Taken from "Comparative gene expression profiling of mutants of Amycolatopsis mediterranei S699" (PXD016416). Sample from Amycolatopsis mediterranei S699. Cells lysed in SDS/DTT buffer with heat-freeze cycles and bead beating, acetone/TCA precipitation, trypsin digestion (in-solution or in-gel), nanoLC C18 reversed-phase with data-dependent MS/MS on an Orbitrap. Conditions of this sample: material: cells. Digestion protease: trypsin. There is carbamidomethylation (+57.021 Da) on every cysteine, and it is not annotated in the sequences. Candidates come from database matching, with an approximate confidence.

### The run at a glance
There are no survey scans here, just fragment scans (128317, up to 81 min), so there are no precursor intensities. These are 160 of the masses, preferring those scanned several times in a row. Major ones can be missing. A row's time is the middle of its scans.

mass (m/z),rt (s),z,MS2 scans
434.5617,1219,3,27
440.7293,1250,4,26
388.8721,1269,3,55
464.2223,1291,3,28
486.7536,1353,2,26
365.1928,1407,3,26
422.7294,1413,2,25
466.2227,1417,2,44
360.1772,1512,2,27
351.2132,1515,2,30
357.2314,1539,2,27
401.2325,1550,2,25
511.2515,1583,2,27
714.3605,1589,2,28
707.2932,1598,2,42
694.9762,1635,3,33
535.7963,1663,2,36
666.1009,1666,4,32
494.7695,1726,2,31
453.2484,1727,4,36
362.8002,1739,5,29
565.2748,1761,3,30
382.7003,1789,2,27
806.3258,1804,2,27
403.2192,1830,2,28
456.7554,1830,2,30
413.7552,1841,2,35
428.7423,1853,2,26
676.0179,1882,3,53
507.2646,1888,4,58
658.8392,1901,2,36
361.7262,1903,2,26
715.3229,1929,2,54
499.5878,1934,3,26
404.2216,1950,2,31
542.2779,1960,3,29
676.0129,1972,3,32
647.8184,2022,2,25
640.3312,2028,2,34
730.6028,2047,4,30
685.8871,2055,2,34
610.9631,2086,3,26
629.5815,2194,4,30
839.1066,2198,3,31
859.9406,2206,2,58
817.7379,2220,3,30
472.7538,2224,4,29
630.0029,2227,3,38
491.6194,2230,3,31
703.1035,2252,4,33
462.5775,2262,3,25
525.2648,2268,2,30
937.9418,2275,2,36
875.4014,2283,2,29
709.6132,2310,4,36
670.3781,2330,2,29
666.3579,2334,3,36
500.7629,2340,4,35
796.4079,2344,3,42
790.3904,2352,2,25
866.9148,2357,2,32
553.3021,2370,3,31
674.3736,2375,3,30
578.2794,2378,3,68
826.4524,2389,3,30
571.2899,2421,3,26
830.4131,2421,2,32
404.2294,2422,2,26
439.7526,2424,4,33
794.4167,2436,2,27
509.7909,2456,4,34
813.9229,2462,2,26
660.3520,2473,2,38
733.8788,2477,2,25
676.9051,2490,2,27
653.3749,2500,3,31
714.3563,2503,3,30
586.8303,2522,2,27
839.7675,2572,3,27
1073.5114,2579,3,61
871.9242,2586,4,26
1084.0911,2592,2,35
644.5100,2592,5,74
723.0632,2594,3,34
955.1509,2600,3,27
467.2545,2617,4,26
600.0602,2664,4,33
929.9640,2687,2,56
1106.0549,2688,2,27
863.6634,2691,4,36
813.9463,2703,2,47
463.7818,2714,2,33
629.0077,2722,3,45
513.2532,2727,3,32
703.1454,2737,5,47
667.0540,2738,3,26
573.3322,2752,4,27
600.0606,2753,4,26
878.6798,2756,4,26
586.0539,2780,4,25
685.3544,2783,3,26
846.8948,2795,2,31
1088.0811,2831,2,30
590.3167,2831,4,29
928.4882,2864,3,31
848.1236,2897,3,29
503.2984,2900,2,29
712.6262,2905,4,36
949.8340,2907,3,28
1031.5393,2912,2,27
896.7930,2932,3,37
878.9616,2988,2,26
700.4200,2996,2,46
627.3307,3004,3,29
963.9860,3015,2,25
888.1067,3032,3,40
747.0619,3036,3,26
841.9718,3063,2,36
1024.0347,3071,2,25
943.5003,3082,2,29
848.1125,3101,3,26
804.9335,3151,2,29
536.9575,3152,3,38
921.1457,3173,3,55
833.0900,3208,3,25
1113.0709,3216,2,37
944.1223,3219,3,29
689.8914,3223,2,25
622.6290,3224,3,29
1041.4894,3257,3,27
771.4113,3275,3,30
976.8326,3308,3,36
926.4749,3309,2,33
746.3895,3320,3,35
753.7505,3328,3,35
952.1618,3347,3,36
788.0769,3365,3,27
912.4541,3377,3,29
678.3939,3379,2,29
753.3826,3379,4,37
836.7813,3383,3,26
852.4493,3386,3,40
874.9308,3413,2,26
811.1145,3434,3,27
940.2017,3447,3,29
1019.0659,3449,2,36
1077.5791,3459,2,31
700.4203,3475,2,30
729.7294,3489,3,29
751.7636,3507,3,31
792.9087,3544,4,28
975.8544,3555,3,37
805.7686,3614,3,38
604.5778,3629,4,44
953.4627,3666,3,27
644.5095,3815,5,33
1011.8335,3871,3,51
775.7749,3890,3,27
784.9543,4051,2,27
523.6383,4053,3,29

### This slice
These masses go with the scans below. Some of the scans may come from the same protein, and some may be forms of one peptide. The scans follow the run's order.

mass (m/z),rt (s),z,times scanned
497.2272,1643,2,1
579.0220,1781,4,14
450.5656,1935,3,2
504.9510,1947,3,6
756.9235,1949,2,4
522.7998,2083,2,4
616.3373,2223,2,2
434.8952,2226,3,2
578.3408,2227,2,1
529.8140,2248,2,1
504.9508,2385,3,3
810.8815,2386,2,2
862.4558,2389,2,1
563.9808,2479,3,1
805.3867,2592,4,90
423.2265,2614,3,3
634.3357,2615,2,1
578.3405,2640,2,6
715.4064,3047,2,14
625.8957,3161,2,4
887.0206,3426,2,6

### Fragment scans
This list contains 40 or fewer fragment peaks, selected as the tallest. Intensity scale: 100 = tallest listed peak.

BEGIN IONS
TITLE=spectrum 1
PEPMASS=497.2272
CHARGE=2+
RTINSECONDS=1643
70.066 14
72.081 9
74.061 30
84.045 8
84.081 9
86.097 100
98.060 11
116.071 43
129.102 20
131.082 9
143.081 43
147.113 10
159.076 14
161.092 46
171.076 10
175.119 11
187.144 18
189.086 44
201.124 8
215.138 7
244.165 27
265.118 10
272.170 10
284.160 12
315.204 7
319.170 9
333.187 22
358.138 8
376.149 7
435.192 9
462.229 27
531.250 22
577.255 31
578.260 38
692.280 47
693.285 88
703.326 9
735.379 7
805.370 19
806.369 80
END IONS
Sequence: STLDDEGTR
Conf.: confident, 99%
Other possibilities: nothing close
Labelled peaks:
86.097 → imm L/I
692.280 → y6
161.092 → a2
189.086 → b2
577.255 → y5
74.061 → imm T
462.229 → y4
333.187 → y3
805.370 → y7
284.160 → b3-H2O
175.119 → y1
171.076 → b2-H2O
84.045 → imm E-H2O

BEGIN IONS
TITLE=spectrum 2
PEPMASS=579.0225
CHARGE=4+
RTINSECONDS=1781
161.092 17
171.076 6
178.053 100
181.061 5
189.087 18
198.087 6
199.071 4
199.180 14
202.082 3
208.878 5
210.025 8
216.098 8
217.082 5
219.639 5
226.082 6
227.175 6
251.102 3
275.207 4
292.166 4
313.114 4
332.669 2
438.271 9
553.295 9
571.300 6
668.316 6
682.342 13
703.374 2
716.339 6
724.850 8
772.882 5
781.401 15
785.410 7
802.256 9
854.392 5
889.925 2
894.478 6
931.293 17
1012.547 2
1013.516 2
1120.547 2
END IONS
Sequence: unknown

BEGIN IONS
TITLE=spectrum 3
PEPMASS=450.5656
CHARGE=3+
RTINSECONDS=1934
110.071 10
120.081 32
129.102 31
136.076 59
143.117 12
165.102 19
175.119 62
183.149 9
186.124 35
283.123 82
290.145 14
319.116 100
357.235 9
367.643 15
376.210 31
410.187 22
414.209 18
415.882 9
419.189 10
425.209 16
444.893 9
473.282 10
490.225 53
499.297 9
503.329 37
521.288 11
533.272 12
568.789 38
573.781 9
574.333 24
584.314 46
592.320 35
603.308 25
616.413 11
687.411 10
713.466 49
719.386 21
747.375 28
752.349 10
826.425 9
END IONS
Sequence: REAGIGYIAEDR
Conf.: confident, 99%
Other possibilities: nothing close
Labelled peaks:
175.119 → y1
136.076 → imm Y
490.225 → y4
584.314 → b6
747.375 → b7
603.308 → y5
719.386 → a7
414.209 → b4
290.145 → y2
419.189 → y3
444.893 → p-NH3 3+

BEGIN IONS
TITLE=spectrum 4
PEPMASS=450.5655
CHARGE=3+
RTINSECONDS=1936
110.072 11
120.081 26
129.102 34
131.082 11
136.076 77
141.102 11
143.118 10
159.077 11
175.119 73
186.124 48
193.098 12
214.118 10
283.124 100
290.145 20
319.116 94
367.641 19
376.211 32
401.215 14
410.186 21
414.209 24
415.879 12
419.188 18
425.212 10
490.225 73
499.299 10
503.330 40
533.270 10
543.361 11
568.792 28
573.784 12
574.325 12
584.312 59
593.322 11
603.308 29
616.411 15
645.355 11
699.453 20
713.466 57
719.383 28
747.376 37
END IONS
The same precursor as scan 3 and at about the same time. Recurring here: scan 3's b4, b6, b7, y1, y2, y3, y4 and y5.
Sequence: REAGIGYIAEDR
Conf.: confident, 99%
Other possibilities: nothing close
Labelled peaks:
136.076 → imm Y
490.225 → y4
175.119 → y1
584.312 → b6
747.376 → b7
603.308 → y5
719.383 → a7
414.209 → b4
290.145 → y2
419.188 → y3

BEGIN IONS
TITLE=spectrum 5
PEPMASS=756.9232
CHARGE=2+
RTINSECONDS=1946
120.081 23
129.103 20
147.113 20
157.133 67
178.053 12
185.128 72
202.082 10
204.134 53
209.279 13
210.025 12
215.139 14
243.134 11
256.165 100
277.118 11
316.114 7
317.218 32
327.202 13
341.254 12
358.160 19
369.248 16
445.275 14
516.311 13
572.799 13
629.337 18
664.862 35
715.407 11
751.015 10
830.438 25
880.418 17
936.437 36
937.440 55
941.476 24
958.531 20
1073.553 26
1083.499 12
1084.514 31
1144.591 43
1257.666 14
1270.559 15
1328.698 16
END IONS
Sequence: AIALADKDQAAQLGK
Conf.: confident, 99%
Other possibilities: nothing close
Labelled peaks:
256.165 → b3
185.128 → b2
157.133 → a2
204.134 → y2
1144.591 → y11
664.862 → y13 2+
317.218 → y3
1073.553 → y10
830.438 → y8
129.103 → y1-H2O
958.531 → y9
147.113 → y1
629.337 → y12 2+
369.248 → b4
1328.698 → y13
445.275 → y4
1257.666 → y12
516.311 → y5
572.799 → y11 2+
341.254 → a4
715.407 → y7

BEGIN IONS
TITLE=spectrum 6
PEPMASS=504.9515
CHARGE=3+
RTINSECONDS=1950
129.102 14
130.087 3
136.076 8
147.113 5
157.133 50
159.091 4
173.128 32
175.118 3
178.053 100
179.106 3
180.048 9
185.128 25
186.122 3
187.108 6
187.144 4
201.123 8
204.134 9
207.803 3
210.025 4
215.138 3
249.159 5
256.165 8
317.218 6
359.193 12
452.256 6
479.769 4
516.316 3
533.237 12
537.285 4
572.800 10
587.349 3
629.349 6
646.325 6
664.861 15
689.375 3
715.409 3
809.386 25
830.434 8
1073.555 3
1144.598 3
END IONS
Same neutral mass as scan 5, at another charge and at about the same time. The peaks in common include that scan's y5, y7, y8, y10, y11, y11 2+, y12 2+ and y13 2+.
Sequence: AIALADKDQAAQLGK
Conf.: confident, 99%
Other possibilities: nothing close
Labelled peaks:
157.133 → a2
185.128 → b2
664.861 → y13 2+
129.102 → y1-H2O
572.800 → y11 2+
204.134 → y2
830.434 → y8
256.165 → b3
187.108 → y2-NH3
317.218 → y3
629.349 → y12 2+
147.113 → y1
479.769 → y9 2+
537.285 → y10 2+
587.349 → y6
1073.555 → y10
516.316 → y5
1144.598 → y11
130.087 → y1-NH3
186.122 → y2-H2O
715.409 → y7

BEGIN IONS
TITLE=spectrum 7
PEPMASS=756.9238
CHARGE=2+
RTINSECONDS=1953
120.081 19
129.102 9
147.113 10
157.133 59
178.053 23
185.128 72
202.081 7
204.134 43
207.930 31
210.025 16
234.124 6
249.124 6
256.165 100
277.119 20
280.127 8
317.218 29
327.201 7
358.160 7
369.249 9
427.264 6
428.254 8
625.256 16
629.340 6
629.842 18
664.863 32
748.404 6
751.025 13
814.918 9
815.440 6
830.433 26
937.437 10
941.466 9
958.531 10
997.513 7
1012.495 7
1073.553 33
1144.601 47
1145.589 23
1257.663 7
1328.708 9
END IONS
Same neutral mass as scan 6, at another charge and at about the same time. Shared peaks include scan 6's y1, y2, y3, y8, y10, y11, y12 2+ and y13 2+.
Sequence: AIALADKDQAAQLGK
Conf.: confident, 99%
Other possibilities: nothing close
Labelled peaks:
256.165 → b3
185.128 → b2
157.133 → a2
1144.601 → y11
204.134 → y2
1073.553 → y10
664.863 → y13 2+
317.218 → y3
830.433 → y8
147.113 → y1
958.531 → y9
129.102 → y1-H2O
369.249 → b4
1328.708 → y13
428.254 → y4-NH3
1257.663 → y12
997.513 → b10
748.404 → p-NH3 2+
629.340 → y12 2+
427.264 → y4-H2O

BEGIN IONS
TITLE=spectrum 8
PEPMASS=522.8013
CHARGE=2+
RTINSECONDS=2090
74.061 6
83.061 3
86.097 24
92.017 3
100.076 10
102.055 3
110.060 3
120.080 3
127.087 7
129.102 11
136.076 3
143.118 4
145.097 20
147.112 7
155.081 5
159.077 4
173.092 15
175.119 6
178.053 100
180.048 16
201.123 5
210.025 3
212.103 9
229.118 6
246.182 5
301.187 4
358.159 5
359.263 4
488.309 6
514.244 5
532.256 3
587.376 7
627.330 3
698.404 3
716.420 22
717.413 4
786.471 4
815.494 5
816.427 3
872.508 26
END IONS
Sequence: ATGVEVEIVK
Conf.: confident, 99%
Other possibilities: nothing close
Labelled peaks:
872.508 → y8
86.097 → imm L/I
716.420 → y6
145.097 → a2
173.092 → b2
129.102 → y1-H2O
212.103 → b3-H2O
587.376 → y5
147.112 → y1
229.118 → int. VE
488.309 → y4
74.061 → imm T
815.494 → y7
155.081 → b2-H2O
246.182 → y2
358.159 → int. EVE
201.123 → int. VE-CO
359.263 → y3
159.077 → int. TG
102.055 → imm E
698.404 → y6-H2O

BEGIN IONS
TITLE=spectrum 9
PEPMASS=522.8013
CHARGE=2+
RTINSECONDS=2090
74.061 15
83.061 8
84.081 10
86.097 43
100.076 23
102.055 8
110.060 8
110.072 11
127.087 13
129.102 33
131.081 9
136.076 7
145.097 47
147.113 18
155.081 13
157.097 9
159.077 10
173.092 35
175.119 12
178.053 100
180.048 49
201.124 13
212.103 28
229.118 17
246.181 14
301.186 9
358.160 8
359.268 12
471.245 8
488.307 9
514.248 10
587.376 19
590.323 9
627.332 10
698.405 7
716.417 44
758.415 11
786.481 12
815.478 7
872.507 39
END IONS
The same precursor as scan 8 and at about the same time. Shared peaks include that scan's b2, y1, y2, y3, y4, y5, y6 and y8.
Sequence: ATGVEVEIVK
Conf.: confident, 99%
Other possibilities: nothing close
Labelled peaks:
145.097 → a2
716.417 → y6
86.097 → imm L/I
872.507 → y8
173.092 → b2
129.102 → y1-H2O
212.103 → b3-H2O
587.376 → y5
147.113 → y1
229.118 → int. VE
74.061 → imm T
246.181 → y2
155.081 → b2-H2O
201.124 → int. VE-CO
359.268 → y3
159.077 → int. TG
84.081 → imm K-NH3
488.307 → y4
157.097 → int. GV
131.081 → int. TG-CO
358.160 → int. EVE
102.055 → imm E
471.245 → int. EVEI
698.405 → y6-H2O

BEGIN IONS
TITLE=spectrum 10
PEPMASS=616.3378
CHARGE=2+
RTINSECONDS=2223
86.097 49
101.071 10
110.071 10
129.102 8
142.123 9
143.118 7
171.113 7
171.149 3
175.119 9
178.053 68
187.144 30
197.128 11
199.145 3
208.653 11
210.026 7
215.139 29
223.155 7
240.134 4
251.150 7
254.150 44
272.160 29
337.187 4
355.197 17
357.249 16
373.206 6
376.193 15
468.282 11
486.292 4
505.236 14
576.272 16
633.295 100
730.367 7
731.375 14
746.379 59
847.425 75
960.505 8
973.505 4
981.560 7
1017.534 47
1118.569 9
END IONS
Sequence: LTGLTLGAEGSGR
Conf.: confident, 99%
Other possibilities: nothing close
Labelled peaks:
633.295 → y7
847.425 → y9
746.379 → y8
86.097 → imm L/I
1017.534 → y11
254.150 → b3-H2O
187.144 → a2
215.139 → b2
272.160 → b3
576.272 → y6
376.193 → y4
505.236 → y5
197.128 → b2-H2O
468.282 → b5-H2O
1118.569 → y12
175.119 → y1
960.505 → y10
143.118 → int. GL-CO
171.113 → int. GL
373.206 → int. TGLT
486.292 → b5

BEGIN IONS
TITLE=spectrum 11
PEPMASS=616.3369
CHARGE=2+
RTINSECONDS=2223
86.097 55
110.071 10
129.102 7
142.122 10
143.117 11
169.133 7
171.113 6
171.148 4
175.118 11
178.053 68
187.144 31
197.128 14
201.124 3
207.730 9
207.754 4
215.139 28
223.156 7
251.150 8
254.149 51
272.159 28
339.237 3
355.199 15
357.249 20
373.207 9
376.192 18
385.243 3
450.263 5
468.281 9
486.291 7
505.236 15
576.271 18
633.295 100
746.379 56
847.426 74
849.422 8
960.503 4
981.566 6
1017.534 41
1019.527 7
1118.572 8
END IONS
The same precursor as scan 10 and at about the same time. Shared peaks include scan 10's y5, y6, y7, y8, y9, y10, y11 and y12.
Sequence: LTGLTLGAEGSGR
Conf.: confident, 99%
Other possibilities: nothing close
Labelled peaks:
633.295 → y7
847.426 → y9
746.379 → y8
86.097 → imm L/I
254.149 → b3-H2O
1017.534 → y11
187.144 → a2
272.159 → b3
215.139 → b2
357.249 → a4
576.271 → y6
376.192 → y4
505.236 → y5
197.128 → b2-H2O
143.117 → int. GL-CO
175.118 → y1
468.281 → b5-H2O
373.207 → int. TGLT
1118.572 → y12
486.291 → b5
171.113 → int. GL
960.503 → y10
385.243 → b4

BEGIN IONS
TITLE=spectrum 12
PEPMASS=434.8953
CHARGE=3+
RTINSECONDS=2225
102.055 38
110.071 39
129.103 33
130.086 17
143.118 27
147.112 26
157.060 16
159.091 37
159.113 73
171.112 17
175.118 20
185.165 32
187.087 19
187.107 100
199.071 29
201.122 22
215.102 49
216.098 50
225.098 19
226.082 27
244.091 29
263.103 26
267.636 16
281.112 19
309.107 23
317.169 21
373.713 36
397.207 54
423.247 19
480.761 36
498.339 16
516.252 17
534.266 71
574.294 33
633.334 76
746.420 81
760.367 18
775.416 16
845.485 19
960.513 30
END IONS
Sequence: NEVDVIVHSYK
Conf.: confident, 99%
Other possibilities: nothing close
Labelled peaks:
187.107 → int. VD-CO
746.420 → y6
633.334 → y5
534.266 → y4
397.207 → y3
216.098 → a2
215.102 → int. VD
110.071 → imm H
102.055 → imm E
373.713 → y6 2+
480.761 → y8 2+
129.103 → y1-H2O
960.513 → y8
244.091 → b2
226.082 → b2-H2O
147.112 → y1
317.169 → y5 2+
423.247 → y7 2+
845.485 → y7
225.098 → int. HS
130.086 → y1-NH3
516.252 → y4-H2O
267.636 → y4 2+

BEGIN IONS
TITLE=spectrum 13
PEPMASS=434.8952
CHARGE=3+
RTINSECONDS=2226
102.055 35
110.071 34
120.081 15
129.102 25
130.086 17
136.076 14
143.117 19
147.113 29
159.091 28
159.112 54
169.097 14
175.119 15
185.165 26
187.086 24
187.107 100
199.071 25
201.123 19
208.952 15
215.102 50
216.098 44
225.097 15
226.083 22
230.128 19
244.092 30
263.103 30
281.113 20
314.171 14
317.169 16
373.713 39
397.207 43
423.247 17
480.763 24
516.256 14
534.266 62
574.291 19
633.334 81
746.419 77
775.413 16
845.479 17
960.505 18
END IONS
The same precursor as scan 12 and at about the same time. Shared peaks include that scan's y5, y5 2+, y6, y6 2+, y7, y7 2+, y8 and y8 2+.
Sequence: NEVDVIVHSYK
Conf.: confident, 99%
Other possibilities: nothing close
Labelled peaks:
187.107 → int. VD-CO
633.334 → y5
746.419 → y6
534.266 → y4
215.102 → int. VD
216.098 → a2
397.207 → y3
373.713 → y6 2+
102.055 → imm E
110.071 → imm H
244.092 → b2
147.113 → y1
129.102 → y1-H2O
480.763 → y8 2+
226.083 → b2-H2O
960.505 → y8
845.479 → y7
130.086 → y1-NH3
423.247 → y7 2+
317.169 → y5 2+
225.097 → int. HS
314.171 → int. VDV
516.256 → y4-H2O
136.076 → imm Y

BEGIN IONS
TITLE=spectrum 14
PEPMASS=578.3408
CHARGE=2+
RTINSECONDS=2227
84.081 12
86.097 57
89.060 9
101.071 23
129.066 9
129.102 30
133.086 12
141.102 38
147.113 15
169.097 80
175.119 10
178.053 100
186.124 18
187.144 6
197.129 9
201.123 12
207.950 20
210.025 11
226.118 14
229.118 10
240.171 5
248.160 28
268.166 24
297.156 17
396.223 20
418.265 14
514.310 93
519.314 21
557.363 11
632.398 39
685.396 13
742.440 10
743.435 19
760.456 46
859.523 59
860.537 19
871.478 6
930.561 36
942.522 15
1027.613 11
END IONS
Sequence: GAPAVQLTGITK
Conf.: confident, 99%
Other possibilities: nothing close
Labelled peaks:
514.310 → y10 2+
169.097 → int. AP
859.523 → y8
86.097 → imm L/I
760.456 → y7
632.398 → y6
141.102 → int. AP-CO
930.561 → y9
129.102 → y1-H2O
248.160 → y2
268.166 → int. PAV
101.071 → a2
519.314 → y5
396.223 → b5
743.435 → y7-NH3
297.156 → b4
147.113 → y1
418.265 → y4
226.118 → b3
84.081 → imm K-NH3
1027.613 → y10
742.440 → y7-H2O
129.066 → b2

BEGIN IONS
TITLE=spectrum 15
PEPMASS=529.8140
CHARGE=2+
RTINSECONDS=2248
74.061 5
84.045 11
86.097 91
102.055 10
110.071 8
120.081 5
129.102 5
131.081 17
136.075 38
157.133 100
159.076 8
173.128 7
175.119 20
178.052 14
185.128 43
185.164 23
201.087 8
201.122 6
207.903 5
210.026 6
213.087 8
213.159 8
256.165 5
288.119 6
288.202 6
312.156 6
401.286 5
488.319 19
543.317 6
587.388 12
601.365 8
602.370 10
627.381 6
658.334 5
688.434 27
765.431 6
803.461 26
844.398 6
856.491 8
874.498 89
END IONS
Sequence: AIADTVTVIR
Conf.: confident, 99%
Other possibilities: nothing close
Labelled peaks:
157.133 → a2
86.097 → imm L/I
874.498 → y8
185.128 → b2
688.434 → y6
803.461 → y7
185.164 → int. VI-CO
175.119 → y1
488.319 → y4
587.388 → y5
213.159 → int. VI
856.491 → y8-H2O
173.128 → int. TV-CO
288.202 → y2
201.122 → int. TV
288.119 → int. ADT
256.165 → b3
74.061 → imm T

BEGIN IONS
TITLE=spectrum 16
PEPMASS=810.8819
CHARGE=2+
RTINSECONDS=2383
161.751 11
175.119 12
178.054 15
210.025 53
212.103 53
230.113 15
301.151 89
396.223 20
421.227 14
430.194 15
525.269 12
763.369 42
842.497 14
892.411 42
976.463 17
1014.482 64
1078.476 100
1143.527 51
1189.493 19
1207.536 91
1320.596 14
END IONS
Sequence: GTAAIEGEEGAVDM(+15.99)VR
Conf.: confident, 99%
Other possibilities: nothing close
Labelled peaks:
1078.476 → y10
1207.536 → y11
301.151 → b4
1014.482 → y10-CH4SO
212.103 → b3-H2O
1143.527 → y11-CH4SO
763.369 → y7
892.411 → y8
396.223 → b5-H2O
1189.493 → y11-H2O
230.113 → b3
421.227 → y3
1320.596 → y12
525.269 → b6-H2O
175.119 → y1

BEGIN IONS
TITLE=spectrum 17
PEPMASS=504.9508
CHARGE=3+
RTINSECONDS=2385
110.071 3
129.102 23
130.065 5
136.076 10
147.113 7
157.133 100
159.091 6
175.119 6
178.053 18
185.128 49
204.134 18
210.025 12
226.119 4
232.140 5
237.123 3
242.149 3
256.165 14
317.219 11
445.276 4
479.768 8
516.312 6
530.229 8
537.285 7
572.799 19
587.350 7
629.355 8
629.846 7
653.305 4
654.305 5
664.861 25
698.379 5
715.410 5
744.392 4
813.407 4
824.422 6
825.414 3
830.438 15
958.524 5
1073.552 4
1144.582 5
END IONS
The same neutral mass as scan 5, in a different charge state, but 7 min later. Recurring here: that scan's y5, y7, y8, y9, y10, y11, y11 2+ and y13 2+.
Sequence: AIALADKDQAAQLGK
Conf.: confident, 99%
Other possibilities: nothing close
Labelled peaks:
157.133 → a2
185.128 → b2
664.861 → y13 2+
129.102 → y1-H2O
572.799 → y11 2+
204.134 → y2
830.438 → y8
256.165 → b3
317.219 → y3
479.768 → y9 2+
147.113 → y1
537.285 → y10 2+
587.350 → y6
516.312 → y5
715.410 → y7
958.524 → y9
1144.582 → y11
698.379 → y7-NH3
813.407 → y8-NH3
1073.552 → y10
445.276 → y4
242.149 → int. QL

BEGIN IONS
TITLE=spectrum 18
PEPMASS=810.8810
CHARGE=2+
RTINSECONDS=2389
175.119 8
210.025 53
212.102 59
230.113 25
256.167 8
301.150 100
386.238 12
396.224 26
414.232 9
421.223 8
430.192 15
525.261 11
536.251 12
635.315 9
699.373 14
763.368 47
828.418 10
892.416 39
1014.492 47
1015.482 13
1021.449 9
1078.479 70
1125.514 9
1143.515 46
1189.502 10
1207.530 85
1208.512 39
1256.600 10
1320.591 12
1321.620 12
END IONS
Same precursor as scan 16 and at about the same time. Shared peaks include that scan's b4, y1, y3, y7, y8, y10, y11 and y12.
Sequence: GTAAIEGEEGAVDM(+15.99)VR
Conf.: confident, 99%
Other possibilities: nothing close
Labelled peaks:
301.150 → b4
1207.530 → y11
1078.479 → y10
212.102 → b3-H2O
763.368 → y7
892.416 → y8
396.224 → b5-H2O
230.113 → b3
699.373 → y7-CH4SO
1320.591 → y12
386.238 → a5
536.251 → y4
525.261 → b6-H2O
1256.600 → y12-CH4SO
1189.502 → y11-H2O
828.418 → y8-CH4SO
414.232 → b5
1021.449 → y9
635.315 → y5
256.167 → int. AAI
175.119 → y1
421.223 → y3

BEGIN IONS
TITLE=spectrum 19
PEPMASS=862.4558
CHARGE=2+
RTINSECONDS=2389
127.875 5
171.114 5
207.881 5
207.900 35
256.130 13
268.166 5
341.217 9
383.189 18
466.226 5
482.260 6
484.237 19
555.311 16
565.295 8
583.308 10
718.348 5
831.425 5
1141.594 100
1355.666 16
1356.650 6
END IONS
Sequence: TPGIDVPAAALSGGNQQK
Conf.: fairly confident, 90%
Other possibilities: nothing close
Labelled peaks:
1141.594 → y12
484.237 → b5
383.189 → int. PGID
1355.666 → y14
555.311 → a6
256.130 → b3
583.308 → b6
565.295 → b6-H2O
482.260 → int. PGIDV
831.425 → y8
171.114 → a2
718.348 → y7
466.226 → b5-H2O
268.166 → int. PGI

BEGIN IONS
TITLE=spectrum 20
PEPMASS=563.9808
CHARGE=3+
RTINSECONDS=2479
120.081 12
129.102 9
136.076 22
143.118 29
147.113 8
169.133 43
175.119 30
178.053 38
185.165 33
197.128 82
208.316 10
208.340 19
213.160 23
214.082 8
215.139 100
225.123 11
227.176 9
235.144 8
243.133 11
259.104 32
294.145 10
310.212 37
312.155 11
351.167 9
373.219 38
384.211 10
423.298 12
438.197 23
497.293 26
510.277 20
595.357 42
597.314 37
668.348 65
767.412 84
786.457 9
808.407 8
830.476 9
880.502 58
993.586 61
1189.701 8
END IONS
Sequence: ELSGNPVLLVASHPTR
Conf.: confident, 99%
Other possibilities: nothing close
Labelled peaks:
215.139 → a2
767.412 → y7
197.128 → int. PV
668.348 → y6
993.586 → y9
880.502 → y8
169.133 → int. PV-CO
595.357 → y11 2+
373.219 → y3
597.314 → y5
310.212 → int. PVL
185.165 → int. VL-CO
259.104 → int. SGN
175.119 → y1
497.293 → y9 2+
213.160 → int. VL
510.277 → y4
423.298 → int. PVLL
243.133 → b2
312.155 → b3-H2O
225.123 → b2-H2O
384.211 → y7 2+
227.176 → int. LL
1189.701 → y11

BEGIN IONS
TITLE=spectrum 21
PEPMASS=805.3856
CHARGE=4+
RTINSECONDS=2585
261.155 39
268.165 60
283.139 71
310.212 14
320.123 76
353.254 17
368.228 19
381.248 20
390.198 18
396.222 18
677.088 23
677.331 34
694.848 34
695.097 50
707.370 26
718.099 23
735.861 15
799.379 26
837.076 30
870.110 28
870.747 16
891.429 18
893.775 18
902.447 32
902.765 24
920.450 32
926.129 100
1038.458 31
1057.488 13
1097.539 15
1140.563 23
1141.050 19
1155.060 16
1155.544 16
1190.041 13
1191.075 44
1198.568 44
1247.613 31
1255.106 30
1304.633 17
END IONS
Sequence: no reliable match

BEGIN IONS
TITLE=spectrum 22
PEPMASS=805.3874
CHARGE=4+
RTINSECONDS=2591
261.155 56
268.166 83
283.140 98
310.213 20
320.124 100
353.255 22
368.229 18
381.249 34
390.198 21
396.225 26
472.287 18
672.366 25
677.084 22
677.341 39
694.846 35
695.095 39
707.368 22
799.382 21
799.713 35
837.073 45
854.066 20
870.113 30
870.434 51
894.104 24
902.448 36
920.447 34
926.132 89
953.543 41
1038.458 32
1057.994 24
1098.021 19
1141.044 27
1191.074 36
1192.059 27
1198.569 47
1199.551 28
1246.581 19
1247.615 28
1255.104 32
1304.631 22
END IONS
Sequence: no confident match

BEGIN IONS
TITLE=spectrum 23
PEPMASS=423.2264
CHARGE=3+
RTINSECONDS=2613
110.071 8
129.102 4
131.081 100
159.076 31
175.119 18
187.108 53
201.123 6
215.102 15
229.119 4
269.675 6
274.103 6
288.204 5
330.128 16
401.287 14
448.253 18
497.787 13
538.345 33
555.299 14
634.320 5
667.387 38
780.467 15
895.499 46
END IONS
Sequence: SADVDLEHLLR
Conf.: confident, 99%
Other possibilities: nothing close
Labelled peaks:
131.081 → a2
187.108 → int. DV-CO
895.499 → y7
667.387 → y5
538.345 → y4
159.076 → b2
448.253 → y7 2+
175.119 → y1
330.128 → int. DVD
215.102 → int. DV
780.467 → y6
401.287 → y3
555.299 → y9 2+
497.787 → y8 2+
110.071 → imm H
274.103 → b3
269.675 → y4 2+
201.123 → int. DL-CO
288.204 → y2
229.119 → int. DL

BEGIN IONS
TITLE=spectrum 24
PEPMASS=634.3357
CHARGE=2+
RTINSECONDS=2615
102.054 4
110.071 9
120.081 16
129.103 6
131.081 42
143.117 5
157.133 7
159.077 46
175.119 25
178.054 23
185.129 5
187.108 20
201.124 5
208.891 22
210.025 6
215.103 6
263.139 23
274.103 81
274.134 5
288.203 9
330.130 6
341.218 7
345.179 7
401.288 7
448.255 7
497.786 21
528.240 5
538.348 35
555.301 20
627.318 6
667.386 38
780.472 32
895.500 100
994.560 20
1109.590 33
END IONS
The same neutral mass as scan 23, in a different charge state and at about the same time. The peaks in common include scan 23's y3, y4, y5, y6, y7, y7 2+, y8 2+ and y9 2+.
Sequence: SADVDLEHLLR
Conf.: confident, 99%
Other possibilities: nothing close
Labelled peaks:
895.500 → y7
274.103 → b3
159.077 → b2
131.081 → a2
667.386 → y5
538.348 → y4
1109.590 → y9
780.472 → y6
175.119 → y1
497.786 → y8 2+
994.560 → y8
555.301 → y9 2+
187.108 → int. DV-CO
110.071 → imm H
288.203 → y2
448.255 → y7 2+
401.288 → y3
330.130 → int. DVD
215.103 → int. DV
102.054 → imm E

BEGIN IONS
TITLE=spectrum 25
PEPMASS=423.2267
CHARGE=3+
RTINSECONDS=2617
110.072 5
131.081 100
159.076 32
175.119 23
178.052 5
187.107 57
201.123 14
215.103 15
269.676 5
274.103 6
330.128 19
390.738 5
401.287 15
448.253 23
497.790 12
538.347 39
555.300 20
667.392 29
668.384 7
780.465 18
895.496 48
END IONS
Same precursor as scan 23 and at about the same time. Shared peaks include scan 23's y4, y4 2+, y5, y6, y7, y7 2+, y8 2+ and y9 2+.
Sequence: SADVDLEHLLR
Conf.: confident, 99%
Other possibilities: nothing close
Labelled peaks:
131.081 → a2
187.107 → int. DV-CO
895.496 → y7
538.347 → y4
159.076 → b2
667.392 → y5
448.253 → y7 2+
175.119 → y1
555.300 → y9 2+
330.128 → int. DVD
780.465 → y6
215.103 → int. DV
401.287 → y3
497.790 → y8 2+
274.103 → b3
110.072 → imm H
269.676 → y4 2+
390.738 → y6 2+

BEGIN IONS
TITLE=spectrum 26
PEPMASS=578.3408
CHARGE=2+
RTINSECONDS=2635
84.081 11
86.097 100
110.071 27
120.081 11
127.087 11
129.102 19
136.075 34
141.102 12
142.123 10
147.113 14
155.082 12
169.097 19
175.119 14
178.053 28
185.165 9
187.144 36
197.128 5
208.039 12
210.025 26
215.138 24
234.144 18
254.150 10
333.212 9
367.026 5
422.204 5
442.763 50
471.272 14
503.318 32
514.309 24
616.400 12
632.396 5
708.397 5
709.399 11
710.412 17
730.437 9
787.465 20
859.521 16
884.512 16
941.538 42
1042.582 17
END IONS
Same precursor as scan 14, but 7 min later. The peaks in common include scan 14's y1, y6, y8 and y10 2+.
Sequence: GAPAVQLTGITK
Conf.: fairly confident, 85%
Other possibilities: other - doubtful, 15%
Labelled peaks:
86.097 → imm L/I
514.309 → y10 2+
129.102 → y1-H2O
859.521 → y8
147.113 → y1
84.081 → imm K-NH3
632.396 → y6

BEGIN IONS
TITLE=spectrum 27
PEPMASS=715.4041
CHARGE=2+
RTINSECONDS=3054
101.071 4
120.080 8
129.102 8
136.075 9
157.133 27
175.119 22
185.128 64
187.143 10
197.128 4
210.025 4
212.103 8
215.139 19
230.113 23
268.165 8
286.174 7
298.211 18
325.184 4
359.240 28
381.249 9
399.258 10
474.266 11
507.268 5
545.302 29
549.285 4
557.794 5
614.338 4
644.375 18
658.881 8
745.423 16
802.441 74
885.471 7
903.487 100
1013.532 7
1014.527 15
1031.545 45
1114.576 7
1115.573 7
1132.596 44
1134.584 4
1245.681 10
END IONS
Sequence: LALTQTGTVADALR
Conf.: confident, 99%
Other possibilities: nothing close
Labelled peaks:
903.487 → y9
802.441 → y8
185.128 → b2
1031.545 → y10
1132.596 → y11
545.302 → y5
359.240 → y3
157.133 → a2
230.113 → int. TQ
175.119 → y1
215.139 → int. LT
644.375 → y6
298.211 → b3
745.423 → y7
1014.527 → y10-NH3
474.266 → y4
399.258 → b4
187.143 → int. LT-CO
1245.681 → y12
381.249 → b4-H2O
268.165 → int. ALT-H2O
212.103 → int. TQ-H2O
286.174 → int. ALT
1115.573 → y11-NH3
1013.532 → y10-H2O
1114.576 → y11-H2O
885.471 → y9-H2O
507.268 → y10-H2O 2+
557.794 → y11-H2O 2+
614.338 → y12-H2O 2+
197.128 → int. LT-H2O
101.071 → imm Q

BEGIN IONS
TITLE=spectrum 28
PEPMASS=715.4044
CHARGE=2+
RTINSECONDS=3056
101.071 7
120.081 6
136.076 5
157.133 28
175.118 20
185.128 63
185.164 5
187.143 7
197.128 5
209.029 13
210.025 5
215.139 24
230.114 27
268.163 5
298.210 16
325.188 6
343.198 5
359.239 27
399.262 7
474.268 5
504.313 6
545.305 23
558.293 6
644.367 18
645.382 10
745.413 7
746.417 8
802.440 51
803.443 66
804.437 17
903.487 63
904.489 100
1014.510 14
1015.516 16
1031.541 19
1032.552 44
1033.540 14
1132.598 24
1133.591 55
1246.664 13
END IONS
The same precursor as scan 27 and at about the same time. The peaks in common include scan 27's y4, y5, y6, y7, y8, y9, y10 and y11.
Sequence: LALTQTGTVADALR
Conf.: confident, 99%
Other possibilities: nothing close
Labelled peaks:
185.128 → b2
903.487 → y9
802.440 → y8
157.133 → a2
230.114 → int. TQ
359.239 → y3
215.139 → int. LT
1132.598 → y11
545.305 → y5
175.118 → y1
1031.541 → y10
644.367 → y6
1015.516 → y10-NH3 13C
298.210 → b3
1014.510 → y10-NH3
101.071 → imm Q
187.143 → int. LT-CO
745.413 → y7
399.262 → b4
325.188 → int. LTQ-H2O
558.293 → y11-NH3 2+
197.128 → int. LT-H2O
474.268 → y4
343.198 → int. LTQ

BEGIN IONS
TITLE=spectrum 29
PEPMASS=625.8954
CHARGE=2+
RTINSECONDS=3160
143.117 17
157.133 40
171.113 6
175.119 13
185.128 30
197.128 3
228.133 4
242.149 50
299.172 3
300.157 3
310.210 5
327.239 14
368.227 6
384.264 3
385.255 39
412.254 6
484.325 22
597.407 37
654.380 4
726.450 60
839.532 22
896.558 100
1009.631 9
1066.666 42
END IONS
Sequence: ALGLGLEIVPIR
Conf.: confident, 99%
Other possibilities: nothing close
Labelled peaks:
896.558 → y8
726.450 → y6
242.149 → b3
1066.666 → y10
157.133 → a2
385.255 → y3
597.407 → y5
185.128 → b2
484.325 → y4
839.532 → y7
143.117 → int. LG-CO
175.119 → y1
1009.631 → y9
171.113 → int. LG
368.227 → y3-NH3
412.254 → b5
310.210 → int. IVP
228.133 → int. GLG
654.380 → b7
300.157 → int. GLE
197.128 → int. VP

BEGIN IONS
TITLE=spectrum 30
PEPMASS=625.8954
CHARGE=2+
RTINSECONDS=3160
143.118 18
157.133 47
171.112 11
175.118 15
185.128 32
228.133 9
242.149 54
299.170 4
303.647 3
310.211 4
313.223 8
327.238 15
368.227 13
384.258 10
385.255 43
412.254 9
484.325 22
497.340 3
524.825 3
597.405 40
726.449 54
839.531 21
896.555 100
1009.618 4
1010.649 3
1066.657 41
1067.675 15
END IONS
Same precursor as scan 29 and at about the same time. Recurring here: that scan's y1, y3, y4, y5, y6, y7, y8 and y10.
Sequence: ALGLGLEIVPIR
Conf.: confident, 99%
Other possibilities: nothing close
Labelled peaks:
896.555 → y8
242.149 → b3
726.449 → y6
157.133 → a2
385.255 → y3
1066.657 → y10
597.405 → y5
185.128 → b2
484.325 → y4
839.531 → y7
143.118 → int. LG-CO
175.118 → y1
368.227 → y3-NH3
171.112 → int. LG
384.258 → a5
412.254 → b5
228.133 → int. GLG
310.211 → int. IVP
524.825 → y10-H2O 2+

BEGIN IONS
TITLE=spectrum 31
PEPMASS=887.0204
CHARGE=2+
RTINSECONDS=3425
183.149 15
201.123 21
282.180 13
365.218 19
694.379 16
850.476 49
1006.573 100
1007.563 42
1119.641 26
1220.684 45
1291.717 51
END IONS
Sequence: SLAPIATIGVGVFTSALR
Conf.: fairly confident, 90%
Other possibilities: nothing close
Labelled peaks:
1006.573 → y10
1291.717 → y13
850.476 → y8
1220.684 → y12
1119.641 → y11
201.123 → b2
694.379 → y6
282.180 → int. LAP

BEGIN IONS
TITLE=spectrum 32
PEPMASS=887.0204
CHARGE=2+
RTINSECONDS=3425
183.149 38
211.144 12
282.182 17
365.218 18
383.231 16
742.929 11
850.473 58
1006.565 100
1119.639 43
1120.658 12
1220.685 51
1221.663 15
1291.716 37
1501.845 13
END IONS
Same precursor as scan 31 and at about the same time. Recurring here: that scan's y8, y10, y11, y12 and y13.
Sequence: SLAPIATIGVGVFTSALR
Conf.: fairly confident, 90%
Other possibilities: nothing close
Labelled peaks:
1006.565 → y10
850.473 → y8
1220.685 → y12
1119.639 → y11
1291.716 → y13
1501.845 → y15
211.144 → int. PI
742.929 → y15-NH3 2+

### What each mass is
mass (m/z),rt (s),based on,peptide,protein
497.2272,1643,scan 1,STLDDEGTR,hemC
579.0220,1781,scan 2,unknown,-
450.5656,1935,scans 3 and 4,REAGIGYIAEDR,Sugar ABC transporter ATPase (A0A9R0NRN0)
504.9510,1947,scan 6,AIALADKDQAAQLGK,hemC
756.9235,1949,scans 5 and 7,AIALADKDQAAQLGK,hemC
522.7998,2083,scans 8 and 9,ATGVEVEIVK,hemC
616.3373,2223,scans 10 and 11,LTGLTLGAEGSGR,Sugar ABC transporter ATPase (A0A9R0NRN0)
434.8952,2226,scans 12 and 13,NEVDVIVHSYK,hemC
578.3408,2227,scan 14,GAPAVQLTGITK,Sugar ABC transporter ATPase (A0A9R0NRN0)
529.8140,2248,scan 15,AIADTVTVIR,Sugar ABC transporter ATPase (A0A9R0NRN0)
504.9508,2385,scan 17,AIALADKDQAAQLGK,hemC
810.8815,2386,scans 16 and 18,GTAAIEGEEGAVDM(+15.99)VR,hemC
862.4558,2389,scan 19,TPGIDVPAAALSGGNQQK,Sugar ABC transporter ATPase (A0A9R0NRN0)
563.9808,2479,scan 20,ELSGNPVLLVASHPTR,Sugar ABC transporter ATPase (A0A9R0NRN0)
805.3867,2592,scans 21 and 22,unknown,-
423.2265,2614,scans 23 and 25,SADVDLEHLLR,hemC
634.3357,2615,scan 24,SADVDLEHLLR,hemC
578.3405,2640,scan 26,GAPAVQLTGITK,Sugar ABC transporter ATPase (A0A9R0NRN0)
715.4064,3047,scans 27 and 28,LALTQTGTVADALR,hemC
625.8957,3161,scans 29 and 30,ALGLGLEIVPIR,hemC
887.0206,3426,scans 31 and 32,SLAPIATIGVGVFTSALR,hemC

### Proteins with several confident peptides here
- Scans 1, 5, 6, 7, 8, 9, 12, 13, 16, 17, 18, 23, 24, 25, 27, 28, 29, 30, 31 and 32: 9 peptides of Porphobilinogen deaminase (hemC, A0A9R0NQZ3). These scans cover residues 8-31, 39-56, 62-72, 127-138, 196-215 and 260-290 of its 309 residues.
- Scans 3, 4, 10, 11, 14, 15, 19, 20 and 26: 6 peptides of Sugar ABC transporter ATPase (RAM_04370, A0A9R0NRN0). These scans cover residues 15-26, 216-225, 270-282, 347-358, 409-426 and 432-447 of its 523 residues.